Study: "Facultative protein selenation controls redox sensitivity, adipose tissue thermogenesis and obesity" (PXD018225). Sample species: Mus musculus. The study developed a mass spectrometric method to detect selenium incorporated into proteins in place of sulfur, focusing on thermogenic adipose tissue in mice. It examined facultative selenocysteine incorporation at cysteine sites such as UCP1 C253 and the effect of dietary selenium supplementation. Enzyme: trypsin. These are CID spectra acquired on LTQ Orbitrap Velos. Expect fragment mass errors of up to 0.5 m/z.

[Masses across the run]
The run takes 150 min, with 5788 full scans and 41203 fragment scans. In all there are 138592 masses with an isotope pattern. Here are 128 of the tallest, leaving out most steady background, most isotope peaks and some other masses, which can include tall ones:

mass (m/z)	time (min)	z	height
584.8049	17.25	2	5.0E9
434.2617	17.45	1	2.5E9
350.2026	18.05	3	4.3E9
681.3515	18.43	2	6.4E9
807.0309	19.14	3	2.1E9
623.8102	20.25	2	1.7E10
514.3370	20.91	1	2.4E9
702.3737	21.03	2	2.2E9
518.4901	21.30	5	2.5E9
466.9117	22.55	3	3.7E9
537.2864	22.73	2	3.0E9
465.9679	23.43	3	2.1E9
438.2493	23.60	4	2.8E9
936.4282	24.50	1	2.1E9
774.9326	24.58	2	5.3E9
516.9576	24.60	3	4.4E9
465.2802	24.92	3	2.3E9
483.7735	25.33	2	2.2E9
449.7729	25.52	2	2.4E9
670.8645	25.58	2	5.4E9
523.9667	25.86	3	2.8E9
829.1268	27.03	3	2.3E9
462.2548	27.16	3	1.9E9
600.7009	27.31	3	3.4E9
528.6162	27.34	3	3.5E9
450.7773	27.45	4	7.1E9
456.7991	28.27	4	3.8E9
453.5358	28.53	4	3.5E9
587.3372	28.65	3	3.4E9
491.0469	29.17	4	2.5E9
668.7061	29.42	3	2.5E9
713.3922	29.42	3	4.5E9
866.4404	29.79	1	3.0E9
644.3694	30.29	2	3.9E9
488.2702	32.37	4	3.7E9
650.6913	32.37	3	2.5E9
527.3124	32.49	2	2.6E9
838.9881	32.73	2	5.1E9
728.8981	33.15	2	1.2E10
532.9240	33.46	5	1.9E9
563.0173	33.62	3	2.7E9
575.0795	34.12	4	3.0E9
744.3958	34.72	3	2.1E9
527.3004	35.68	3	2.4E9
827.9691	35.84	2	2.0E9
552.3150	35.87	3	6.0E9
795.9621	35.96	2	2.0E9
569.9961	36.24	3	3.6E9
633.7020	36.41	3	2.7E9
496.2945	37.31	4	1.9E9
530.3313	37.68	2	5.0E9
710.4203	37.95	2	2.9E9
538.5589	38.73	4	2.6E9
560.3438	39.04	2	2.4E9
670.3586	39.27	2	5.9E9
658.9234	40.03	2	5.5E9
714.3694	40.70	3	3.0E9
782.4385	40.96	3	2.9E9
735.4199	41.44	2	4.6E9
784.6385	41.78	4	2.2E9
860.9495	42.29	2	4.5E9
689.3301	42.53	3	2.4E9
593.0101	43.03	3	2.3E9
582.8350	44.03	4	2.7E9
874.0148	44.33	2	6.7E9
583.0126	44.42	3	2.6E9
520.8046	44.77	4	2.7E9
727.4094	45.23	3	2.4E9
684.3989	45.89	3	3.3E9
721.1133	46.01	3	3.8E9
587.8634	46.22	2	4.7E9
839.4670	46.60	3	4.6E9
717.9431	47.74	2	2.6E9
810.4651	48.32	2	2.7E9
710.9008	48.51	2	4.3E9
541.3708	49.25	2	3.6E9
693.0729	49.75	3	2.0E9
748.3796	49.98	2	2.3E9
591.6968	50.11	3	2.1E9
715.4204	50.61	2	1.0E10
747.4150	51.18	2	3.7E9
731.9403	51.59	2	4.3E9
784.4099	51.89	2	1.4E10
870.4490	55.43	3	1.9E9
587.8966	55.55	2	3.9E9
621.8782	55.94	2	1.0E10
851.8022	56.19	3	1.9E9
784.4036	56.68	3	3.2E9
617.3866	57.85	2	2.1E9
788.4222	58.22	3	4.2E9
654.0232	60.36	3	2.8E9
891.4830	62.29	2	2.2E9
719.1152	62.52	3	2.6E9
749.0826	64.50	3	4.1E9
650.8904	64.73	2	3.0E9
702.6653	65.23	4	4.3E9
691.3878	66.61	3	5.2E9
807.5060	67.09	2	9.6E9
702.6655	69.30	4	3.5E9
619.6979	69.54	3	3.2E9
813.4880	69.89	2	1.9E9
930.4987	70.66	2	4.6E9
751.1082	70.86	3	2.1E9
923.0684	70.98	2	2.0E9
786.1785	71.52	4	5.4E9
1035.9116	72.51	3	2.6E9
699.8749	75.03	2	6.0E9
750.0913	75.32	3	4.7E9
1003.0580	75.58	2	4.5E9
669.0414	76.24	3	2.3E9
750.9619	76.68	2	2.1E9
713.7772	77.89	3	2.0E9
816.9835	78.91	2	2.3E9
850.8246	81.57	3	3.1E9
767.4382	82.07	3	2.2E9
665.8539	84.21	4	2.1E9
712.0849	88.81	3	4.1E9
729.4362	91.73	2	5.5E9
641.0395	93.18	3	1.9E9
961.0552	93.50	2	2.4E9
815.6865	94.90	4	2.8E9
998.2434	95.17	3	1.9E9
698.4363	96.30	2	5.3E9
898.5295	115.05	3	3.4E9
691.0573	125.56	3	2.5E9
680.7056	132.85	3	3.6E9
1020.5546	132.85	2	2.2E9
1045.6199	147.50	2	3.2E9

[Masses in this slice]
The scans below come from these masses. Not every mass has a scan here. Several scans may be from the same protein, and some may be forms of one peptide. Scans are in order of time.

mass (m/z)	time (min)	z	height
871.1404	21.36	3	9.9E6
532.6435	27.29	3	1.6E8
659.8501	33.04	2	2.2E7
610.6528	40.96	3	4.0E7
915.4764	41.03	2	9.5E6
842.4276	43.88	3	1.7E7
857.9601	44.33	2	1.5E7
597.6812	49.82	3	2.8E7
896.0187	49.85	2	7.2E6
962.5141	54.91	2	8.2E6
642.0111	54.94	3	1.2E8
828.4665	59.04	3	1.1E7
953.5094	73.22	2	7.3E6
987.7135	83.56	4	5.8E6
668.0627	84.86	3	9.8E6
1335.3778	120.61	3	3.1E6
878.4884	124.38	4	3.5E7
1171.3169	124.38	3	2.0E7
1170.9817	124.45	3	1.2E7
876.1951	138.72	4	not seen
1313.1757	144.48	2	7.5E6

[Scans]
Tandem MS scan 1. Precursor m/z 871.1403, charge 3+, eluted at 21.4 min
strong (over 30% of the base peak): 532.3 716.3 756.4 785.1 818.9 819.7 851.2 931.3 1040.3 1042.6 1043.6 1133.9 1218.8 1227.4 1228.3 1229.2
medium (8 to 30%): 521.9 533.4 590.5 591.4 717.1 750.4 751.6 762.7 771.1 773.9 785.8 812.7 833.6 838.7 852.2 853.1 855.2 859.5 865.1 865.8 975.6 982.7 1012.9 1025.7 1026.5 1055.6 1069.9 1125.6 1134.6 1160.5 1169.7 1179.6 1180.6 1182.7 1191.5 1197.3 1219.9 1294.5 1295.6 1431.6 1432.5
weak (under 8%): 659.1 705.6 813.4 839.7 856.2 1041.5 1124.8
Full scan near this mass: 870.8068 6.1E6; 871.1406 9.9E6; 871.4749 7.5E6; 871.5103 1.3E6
Matches:
1. [TMT6plex]-TLK[TMT6plex]NC[Nethylmaleimide]SSNHPLEWLMVR | 50%
Assigned peaks: b8^2 716.3, b9^2 785.1, b16^3 813.4, b10^2 or y6 833.6, b5-H2O 1125.6, b15^2 1169.7, b8 1431.6, b8 iso1 1432.5

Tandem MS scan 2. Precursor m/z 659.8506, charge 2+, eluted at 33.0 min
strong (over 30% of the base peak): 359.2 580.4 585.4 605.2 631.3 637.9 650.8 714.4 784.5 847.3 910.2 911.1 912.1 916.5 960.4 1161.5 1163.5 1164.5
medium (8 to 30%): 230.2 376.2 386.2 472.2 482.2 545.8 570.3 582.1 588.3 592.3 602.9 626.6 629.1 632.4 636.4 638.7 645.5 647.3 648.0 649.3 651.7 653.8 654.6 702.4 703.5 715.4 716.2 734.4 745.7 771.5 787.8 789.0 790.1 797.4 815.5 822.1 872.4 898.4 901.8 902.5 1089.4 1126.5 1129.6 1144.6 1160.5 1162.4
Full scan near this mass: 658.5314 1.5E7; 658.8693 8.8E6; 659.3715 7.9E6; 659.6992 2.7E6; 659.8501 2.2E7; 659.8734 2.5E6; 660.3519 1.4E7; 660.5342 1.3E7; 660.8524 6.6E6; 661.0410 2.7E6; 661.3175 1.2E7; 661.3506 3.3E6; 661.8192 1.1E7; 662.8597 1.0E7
Matches:
1. [TMT6plex]-ELLETTC[Nethylmaleimide]R | 99%
Assigned peaks: b1 359.2, b3 585.4, y4 605.2, precursor-H2O^2 650.8, b4 714.4, b4 iso1 715.4, y5 734.4, b5-H2O 797.4, b5 815.5, y6 847.3, b6-H2O 898.4, b6 916.5, y7 960.4, b7-H2O 1126.5, b7 1144.6

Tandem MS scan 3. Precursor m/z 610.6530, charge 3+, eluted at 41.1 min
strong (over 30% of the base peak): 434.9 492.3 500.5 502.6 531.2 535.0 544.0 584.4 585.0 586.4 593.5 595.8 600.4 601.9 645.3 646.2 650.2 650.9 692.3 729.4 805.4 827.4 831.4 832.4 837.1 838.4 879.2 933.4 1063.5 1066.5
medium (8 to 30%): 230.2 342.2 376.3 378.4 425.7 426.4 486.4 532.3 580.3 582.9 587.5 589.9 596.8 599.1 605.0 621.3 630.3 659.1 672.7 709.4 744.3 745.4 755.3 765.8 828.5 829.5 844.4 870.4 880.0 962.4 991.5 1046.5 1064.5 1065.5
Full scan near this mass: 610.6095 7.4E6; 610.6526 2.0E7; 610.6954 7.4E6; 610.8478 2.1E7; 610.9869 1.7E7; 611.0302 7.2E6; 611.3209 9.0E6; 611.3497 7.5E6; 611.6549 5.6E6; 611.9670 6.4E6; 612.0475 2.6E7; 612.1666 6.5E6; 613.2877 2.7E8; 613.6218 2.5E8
Matches:
1. [TMT6plex]-HFPGSLMSVNPGMAR | 99%
Assigned peaks: b5^2 378.4, b6^2 434.9, a2 486.4, b7^2 500.5, y5 531.2, y5 iso1 532.3, b8^2 544.0, b9^2 593.5, y6 645.3, y6 iso1 646.2, b10^2 or b4-H2O 650.2, y13^2 659.1, y7 744.3, b5 755.3, y8 831.4, y8 iso1 832.4, y9 962.4

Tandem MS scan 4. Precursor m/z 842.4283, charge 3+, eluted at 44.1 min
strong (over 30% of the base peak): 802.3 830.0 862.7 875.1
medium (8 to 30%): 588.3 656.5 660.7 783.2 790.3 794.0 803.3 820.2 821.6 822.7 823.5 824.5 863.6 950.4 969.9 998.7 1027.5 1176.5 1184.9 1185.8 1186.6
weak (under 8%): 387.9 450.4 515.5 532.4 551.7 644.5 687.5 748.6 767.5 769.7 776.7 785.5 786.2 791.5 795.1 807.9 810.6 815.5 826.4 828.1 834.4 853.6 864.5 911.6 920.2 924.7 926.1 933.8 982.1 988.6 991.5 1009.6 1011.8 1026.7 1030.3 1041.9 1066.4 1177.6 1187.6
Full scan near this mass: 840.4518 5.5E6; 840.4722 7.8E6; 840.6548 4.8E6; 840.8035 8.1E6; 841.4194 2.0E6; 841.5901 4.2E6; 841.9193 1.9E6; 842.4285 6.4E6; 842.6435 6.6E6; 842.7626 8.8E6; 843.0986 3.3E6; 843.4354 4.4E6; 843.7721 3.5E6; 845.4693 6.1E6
Matches:
1. [TMT6plex]-NEDVDPMAASAEYELEK[TMT6plex]R | 99%
Assigned peaks: y2 532.4, b3 588.3, b4 687.5, y11^2 748.6, b5 802.3, b5 iso1 803.3, y13^2 862.7, y14^2 920.2, y15^2 969.9, y16^2 1027.5, b17^2 1176.5

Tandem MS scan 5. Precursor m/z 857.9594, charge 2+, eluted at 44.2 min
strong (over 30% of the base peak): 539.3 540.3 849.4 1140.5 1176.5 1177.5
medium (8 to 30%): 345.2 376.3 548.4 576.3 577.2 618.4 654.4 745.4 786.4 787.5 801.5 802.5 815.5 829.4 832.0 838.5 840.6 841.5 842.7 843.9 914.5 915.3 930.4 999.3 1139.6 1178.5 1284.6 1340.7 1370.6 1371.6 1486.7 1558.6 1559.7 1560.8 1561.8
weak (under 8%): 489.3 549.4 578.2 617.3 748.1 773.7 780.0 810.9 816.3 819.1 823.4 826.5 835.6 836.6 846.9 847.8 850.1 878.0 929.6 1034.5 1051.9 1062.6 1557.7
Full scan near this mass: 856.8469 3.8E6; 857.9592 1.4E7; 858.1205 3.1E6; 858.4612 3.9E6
Matches:
1. [TMT6plex]-DSGSPLQFDYK[TMT6plex] | 99%
Assigned peaks: b1 345.2, y1 376.3, b3 489.3, y2 539.3, a4 548.4, b4 576.3, b4 iso1 577.2, y3 654.4, b6 786.4, y4 801.5, b7 914.5, b7 iso1 915.3, y5 929.6, y7 1139.6, b9 1176.5, y10 1370.6

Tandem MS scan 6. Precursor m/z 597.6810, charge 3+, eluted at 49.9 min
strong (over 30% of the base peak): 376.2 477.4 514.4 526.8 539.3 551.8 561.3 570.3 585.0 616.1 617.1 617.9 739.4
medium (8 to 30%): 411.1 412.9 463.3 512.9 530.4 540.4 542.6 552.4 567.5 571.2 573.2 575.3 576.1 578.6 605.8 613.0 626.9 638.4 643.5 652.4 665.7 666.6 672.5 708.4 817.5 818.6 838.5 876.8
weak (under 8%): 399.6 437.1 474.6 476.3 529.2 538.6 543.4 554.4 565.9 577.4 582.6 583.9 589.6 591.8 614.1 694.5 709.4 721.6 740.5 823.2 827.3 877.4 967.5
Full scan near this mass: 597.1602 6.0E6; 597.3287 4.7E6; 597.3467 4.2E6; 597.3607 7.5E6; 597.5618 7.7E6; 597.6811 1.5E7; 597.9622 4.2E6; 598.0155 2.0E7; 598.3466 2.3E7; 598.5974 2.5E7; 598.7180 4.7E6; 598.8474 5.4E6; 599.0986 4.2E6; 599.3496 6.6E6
Matches:
1. [TMT6plex]-LASHWEVSLYK[TMT6plex] | 99%
Assigned peaks: y1 376.2, b5^2 412.9, b6^2 477.4, b7^2 526.8, y2 539.3, y2 iso1 540.4, b8-H2O^2 561.3, b8^2 570.3, y7^2 577.4, b9-H2O^2 617.9, b9^2 626.9, b4 638.4, y3 652.4, b10^2 708.4, y4 739.4, y4 iso1 740.5, y5 838.5, y6 967.5

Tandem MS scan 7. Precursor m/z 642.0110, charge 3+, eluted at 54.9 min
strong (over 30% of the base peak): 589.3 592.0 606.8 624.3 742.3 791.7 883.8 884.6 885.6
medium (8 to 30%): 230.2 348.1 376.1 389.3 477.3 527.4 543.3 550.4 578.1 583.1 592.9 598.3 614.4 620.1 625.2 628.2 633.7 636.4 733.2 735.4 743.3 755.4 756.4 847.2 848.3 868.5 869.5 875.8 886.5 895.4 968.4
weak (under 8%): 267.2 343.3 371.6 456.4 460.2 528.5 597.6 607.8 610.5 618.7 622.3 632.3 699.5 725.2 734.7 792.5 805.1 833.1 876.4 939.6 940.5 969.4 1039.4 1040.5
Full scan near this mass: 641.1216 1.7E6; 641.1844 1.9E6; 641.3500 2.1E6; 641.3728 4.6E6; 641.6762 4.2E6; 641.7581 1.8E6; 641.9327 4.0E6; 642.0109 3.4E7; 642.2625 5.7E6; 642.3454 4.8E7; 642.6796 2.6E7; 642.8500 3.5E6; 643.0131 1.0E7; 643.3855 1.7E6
Matches:
1. [TMT6plex]-LLAC[Nethylmaleimide]IASRPGQC[Nethylmaleimide]GR | 99%
Assigned peaks: b1 343.3, b2 456.4, y3 460.2, b3 527.4, b3 iso1 528.5, b8-H2O^2 583.1, b8^2 592.0, y5-NH3 628.2, precursor-H2O^3 636.4, y11^2 699.5, y6-NH3 725.2, b11^2 733.2, y12^2 734.7, y6 742.3, y6 iso1 743.3, b4 755.4, y13^2 791.7, b12^2 847.2, b5 868.5, b13^2 875.8, b6 939.6

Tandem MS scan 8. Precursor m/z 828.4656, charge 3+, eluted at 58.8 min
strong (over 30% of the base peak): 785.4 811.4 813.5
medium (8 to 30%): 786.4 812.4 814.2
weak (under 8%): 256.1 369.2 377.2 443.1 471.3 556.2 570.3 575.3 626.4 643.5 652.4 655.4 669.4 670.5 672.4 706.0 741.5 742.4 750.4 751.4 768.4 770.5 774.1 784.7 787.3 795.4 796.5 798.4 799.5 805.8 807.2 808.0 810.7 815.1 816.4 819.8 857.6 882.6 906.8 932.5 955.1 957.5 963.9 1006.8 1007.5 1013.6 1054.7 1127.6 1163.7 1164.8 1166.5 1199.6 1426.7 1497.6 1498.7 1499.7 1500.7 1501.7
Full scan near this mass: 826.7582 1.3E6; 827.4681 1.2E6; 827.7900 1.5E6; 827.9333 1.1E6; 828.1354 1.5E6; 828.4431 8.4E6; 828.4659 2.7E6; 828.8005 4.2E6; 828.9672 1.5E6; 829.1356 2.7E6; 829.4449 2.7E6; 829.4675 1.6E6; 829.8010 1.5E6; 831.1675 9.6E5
Matches: unknown

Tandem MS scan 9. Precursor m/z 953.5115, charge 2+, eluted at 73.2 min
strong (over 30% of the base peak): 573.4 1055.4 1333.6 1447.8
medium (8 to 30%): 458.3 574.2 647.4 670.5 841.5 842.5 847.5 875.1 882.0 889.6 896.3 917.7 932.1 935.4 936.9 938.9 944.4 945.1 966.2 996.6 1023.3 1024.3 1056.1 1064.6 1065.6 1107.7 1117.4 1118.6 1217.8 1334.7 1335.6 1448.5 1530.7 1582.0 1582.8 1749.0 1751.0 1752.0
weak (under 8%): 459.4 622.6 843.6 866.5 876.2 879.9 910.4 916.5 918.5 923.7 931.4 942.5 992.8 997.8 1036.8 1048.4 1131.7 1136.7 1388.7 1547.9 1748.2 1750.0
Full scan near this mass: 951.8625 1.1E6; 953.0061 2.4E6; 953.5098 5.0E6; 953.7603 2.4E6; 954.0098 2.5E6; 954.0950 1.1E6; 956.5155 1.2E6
Matches:
1. [TMT6plex]-EVDPGDWQQFVK[TMT6plex] | 99%
Assigned peaks: b2 458.3, b3 573.4, b3 iso1 574.2, y3 622.6, b4 670.5, b6 842.5, b6 iso1 843.6, precursor-H2O^2 944.4, y6 1064.6, y6 iso1 1065.6, y9 1333.6, y9 iso1 1334.7, b11 1530.7, y11 1547.9

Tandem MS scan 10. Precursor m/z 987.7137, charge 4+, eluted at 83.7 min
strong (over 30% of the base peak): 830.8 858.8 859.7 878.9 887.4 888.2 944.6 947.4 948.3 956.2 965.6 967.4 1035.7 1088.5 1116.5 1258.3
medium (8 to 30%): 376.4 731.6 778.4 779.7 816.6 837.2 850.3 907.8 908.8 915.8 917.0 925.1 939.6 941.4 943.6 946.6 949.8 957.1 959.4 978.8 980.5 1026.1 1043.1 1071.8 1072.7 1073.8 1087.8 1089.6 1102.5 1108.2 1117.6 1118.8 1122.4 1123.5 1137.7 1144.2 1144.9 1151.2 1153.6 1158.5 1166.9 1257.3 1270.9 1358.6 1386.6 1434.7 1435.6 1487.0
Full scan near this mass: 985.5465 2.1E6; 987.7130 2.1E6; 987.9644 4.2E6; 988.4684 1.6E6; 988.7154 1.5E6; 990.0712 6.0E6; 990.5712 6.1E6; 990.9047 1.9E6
Matches:
1. [TMT6plex]-SNQEQMPTDSSPSGEEQLGGPC[Nethylmaleimide]VLYC[Nethylmaleimide]GPSNK[TMT6plex] | 90%
Assigned peaks: y1 376.4, y5 731.6, b5 816.6, y11^2 830.8, b6 947.4, b6 iso1 948.3, y6 959.4, b16^2 967.4, b18^2 1088.5, b19^2 1116.5, b11 1434.7, b11 iso1 1435.6

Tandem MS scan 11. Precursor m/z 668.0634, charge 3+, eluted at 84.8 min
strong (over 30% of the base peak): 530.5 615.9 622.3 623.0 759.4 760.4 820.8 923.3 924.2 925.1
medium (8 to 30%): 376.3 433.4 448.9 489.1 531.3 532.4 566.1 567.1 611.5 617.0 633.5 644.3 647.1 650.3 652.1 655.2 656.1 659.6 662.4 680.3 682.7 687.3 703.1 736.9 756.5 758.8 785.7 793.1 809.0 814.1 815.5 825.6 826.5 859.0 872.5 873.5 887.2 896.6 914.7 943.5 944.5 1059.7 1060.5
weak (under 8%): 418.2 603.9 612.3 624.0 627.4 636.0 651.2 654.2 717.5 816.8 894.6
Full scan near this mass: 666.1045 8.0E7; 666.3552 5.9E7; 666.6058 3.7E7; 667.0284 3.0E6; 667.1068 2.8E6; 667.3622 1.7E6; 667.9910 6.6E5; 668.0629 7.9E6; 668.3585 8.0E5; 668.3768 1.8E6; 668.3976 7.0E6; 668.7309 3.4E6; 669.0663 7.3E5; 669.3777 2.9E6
Matches:
1. [TMT6plex]-VDAK[TMT6plex]EELVVQFGIP | 90%
Assigned peaks: y4 433.4, b6^2 566.1, b7^2 622.3, precursor-H2O^3 662.4, y7 759.4, y7 iso1 760.4, b10^2 785.7, b11^2 859.0, y8 or b4 872.5

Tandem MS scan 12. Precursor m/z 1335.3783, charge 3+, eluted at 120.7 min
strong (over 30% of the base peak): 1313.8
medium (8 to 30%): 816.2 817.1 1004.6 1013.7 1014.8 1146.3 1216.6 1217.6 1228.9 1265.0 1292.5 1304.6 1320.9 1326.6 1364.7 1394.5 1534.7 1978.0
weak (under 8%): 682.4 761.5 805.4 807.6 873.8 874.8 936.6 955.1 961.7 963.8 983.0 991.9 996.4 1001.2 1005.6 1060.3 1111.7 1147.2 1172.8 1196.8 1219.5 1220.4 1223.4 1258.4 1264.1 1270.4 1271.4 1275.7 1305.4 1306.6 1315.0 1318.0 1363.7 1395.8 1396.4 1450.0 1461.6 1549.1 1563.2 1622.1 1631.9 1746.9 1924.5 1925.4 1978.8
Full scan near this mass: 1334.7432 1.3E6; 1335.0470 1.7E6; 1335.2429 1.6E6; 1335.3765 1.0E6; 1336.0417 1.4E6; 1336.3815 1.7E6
Matches:
1. [TMT6plex]-YVGGTNDK[TMT6plex]GVGMGMTVPVSFALFPNEDGSLQK[TMT6plex] via the M+1 peak | 90%
Assigned peaks: y10^2 682.4, y5 761.5, b7 936.6, b16-H2O^2 1004.6, b16^2 1013.7, b18^2 1111.7, y9 1216.6, y9 iso1 1217.6, b20^2 1228.9, b21^2 1264.1, b8-H2O 1275.7, b22^2 1320.9, y10 1363.7, y10 iso1 1364.7, b23^2 1394.5, y25^2 1534.7, b27^2 1622.1, y16 1978.0

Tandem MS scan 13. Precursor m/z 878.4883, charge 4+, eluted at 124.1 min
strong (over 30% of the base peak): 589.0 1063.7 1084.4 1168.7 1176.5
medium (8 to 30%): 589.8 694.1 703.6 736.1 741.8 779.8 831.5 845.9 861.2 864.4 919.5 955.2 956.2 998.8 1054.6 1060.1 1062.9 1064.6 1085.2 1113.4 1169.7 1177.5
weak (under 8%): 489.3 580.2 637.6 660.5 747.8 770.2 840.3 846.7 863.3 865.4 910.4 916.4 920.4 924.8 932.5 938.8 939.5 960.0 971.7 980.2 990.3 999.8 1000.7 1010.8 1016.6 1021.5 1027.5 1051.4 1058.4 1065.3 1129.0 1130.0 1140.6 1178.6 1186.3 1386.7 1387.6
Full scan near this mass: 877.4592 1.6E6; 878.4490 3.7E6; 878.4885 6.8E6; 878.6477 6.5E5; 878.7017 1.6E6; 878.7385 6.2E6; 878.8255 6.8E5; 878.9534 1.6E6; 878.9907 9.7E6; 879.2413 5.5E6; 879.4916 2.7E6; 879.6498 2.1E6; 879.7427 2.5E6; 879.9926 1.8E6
Matches:
1. [TMT6plex]-LPPLPSLTSQPHQVLASEPIPFSDLQQVSR | 90%
Assigned peaks: y4 489.3, y10^2 589.0, y12^2 694.1, b15^2 919.5, y8 932.5, b16^2 955.2, b17^2 or y18-H2O^2 998.8, b18-NH3^2 or b18-H2O^2 1054.6, y10 1176.5, y10 iso1 1177.5, y12 1386.7

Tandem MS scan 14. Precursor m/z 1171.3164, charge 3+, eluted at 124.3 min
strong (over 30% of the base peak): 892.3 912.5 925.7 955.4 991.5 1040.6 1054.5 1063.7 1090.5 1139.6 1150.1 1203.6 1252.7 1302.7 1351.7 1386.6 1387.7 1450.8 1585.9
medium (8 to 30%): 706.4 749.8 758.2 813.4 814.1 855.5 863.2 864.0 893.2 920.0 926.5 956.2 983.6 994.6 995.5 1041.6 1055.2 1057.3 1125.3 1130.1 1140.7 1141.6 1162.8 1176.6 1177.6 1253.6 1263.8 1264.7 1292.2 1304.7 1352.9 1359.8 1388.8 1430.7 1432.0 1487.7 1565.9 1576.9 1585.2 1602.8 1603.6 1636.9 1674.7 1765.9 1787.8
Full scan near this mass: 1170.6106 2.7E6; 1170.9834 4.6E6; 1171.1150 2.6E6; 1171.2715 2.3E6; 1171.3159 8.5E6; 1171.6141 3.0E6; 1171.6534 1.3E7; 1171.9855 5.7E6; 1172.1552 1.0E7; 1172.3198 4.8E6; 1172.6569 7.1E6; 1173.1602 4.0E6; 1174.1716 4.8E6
Matches:
1. [TMT6plex]-LPPLPSLTSQPHQVLASEPIPFSDLQQVSR via the M+1 peak | 65%
2. [TMT6plex]-LPPLPSLTSQPHQ[Deamidated]VLASEPIPFSDLQQVSR | 5%
The extra dalton could be deamidation or an isotope peak.
Assigned peaks (top candidate): b13^2 813.4, b14^2 863.2, b15^2 920.0, b16^2 955.4, y29^3 1057.3, y10 1176.6, b10 1263.8, y12 1386.6, y12 iso1 1387.7, y27^2 1487.7, y29^2 1585.2, y14 1602.8

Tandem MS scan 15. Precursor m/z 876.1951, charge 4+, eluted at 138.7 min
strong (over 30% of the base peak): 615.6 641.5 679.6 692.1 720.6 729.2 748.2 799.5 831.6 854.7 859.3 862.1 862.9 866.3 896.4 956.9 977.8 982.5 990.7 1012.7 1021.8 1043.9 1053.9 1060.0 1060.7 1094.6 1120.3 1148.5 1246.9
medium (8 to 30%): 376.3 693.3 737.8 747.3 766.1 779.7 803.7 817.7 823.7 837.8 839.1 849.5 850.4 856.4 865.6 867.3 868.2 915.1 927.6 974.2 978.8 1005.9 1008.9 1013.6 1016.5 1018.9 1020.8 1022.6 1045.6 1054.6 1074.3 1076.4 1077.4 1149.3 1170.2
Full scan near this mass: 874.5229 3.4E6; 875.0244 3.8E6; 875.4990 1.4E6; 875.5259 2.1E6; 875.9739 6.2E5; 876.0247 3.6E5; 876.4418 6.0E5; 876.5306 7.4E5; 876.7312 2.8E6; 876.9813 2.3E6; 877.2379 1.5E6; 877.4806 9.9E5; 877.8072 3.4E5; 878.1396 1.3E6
Matches: no peptide assigned

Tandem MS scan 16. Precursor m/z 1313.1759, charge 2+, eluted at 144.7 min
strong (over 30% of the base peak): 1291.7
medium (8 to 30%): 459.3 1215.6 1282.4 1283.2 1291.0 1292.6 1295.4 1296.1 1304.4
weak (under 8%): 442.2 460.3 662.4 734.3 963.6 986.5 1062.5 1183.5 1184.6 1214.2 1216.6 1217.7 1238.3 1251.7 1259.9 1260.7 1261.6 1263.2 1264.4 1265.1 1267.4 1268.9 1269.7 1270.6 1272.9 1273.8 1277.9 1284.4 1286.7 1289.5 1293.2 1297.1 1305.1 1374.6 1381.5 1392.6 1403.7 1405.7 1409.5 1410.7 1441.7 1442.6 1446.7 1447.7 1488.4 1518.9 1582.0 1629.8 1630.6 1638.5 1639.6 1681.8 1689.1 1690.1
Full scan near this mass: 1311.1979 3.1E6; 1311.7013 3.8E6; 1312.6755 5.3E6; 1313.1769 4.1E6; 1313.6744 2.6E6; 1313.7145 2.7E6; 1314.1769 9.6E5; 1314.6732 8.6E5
Matches: none found

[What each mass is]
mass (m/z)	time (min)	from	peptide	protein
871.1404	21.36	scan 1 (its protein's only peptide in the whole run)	[TMT6plex]-TLK[TMT6plex]NC[Nethylmaleimide]SSNHPLEWLMVR (uncertain)	Vmn2r113, if the peptide is right (rests on one peptide)
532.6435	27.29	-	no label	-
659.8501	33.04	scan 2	[TMT6plex]-ELLETTC[Nethylmaleimide]R	Acss1
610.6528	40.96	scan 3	[TMT6plex]-HFPGSLMSVNPGMAR	Pisd
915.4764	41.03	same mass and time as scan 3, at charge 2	[TMT6plex]-HFPGSLMSVNPGMAR	Pisd
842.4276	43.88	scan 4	[TMT6plex]-NEDVDPMAASAEYELEK[TMT6plex]R	Ppp1r9b
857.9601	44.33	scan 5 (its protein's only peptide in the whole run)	[TMT6plex]-DSGSPLQFDYK[TMT6plex]	Rrp1b (rests on one peptide)
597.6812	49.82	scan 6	[TMT6plex]-LASHWEVSLYK[TMT6plex]	Pisd
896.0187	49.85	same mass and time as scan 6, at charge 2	[TMT6plex]-LASHWEVSLYK[TMT6plex]	Pisd
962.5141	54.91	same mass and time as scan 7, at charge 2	[TMT6plex]-LLAC[Nethylmaleimide]IASRPGQC[Nethylmaleimide]GR	Rps8
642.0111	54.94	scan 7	[TMT6plex]-LLAC[Nethylmaleimide]IASRPGQC[Nethylmaleimide]GR	Rps8
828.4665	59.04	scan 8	no label	-
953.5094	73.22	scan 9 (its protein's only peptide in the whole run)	[TMT6plex]-EVDPGDWQQFVK[TMT6plex]	Urb1 (rests on one peptide)
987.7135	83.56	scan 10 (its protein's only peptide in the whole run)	[TMT6plex]-SNQEQMPTDSSPSGEEQLGGPC[Nethylmaleimide]VLYC[Nethylmaleimide]GPSNK[TMT6plex]	Helz2 (rests on one peptide)
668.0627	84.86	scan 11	[TMT6plex]-VDAK[TMT6plex]EELVVQFGIP	Lamtor1
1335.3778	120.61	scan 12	[TMT6plex]-YVGGTNDK[TMT6plex]GVGMGMTVPVSFALFPNEDGSLQK[TMT6plex] via the M+1 peak	Hebp1
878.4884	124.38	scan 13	[TMT6plex]-LPPLPSLTSQPHQVLASEPIPFSDLQQVSR	Lamtor1
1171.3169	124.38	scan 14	[TMT6plex]-LPPLPSLTSQPHQVLASEPIPFSDLQQVSR via the M+1 peak (uncertain)	Lamtor1, if the peptide is right
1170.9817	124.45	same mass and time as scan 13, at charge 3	[TMT6plex]-LPPLPSLTSQPHQVLASEPIPFSDLQQVSR	Lamtor1
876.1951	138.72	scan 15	no label	-
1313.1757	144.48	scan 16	no label	-

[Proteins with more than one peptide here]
- Scans 3 and 6: 2 peptides of Phosphatidylserine decarboxylase proenzyme, mitochondrial (Pisd, Q8BSF4). These scans cover residues 99-109 and 276-290 of its 406 residues.
- Scans 11 and 13: 2 peptides of Ragulator complex protein LAMTOR1 (Lamtor1, Q9CQ22). These scans cover residues 105-134 and 148-161 of its 161 residues. Scan 14 may belong here too.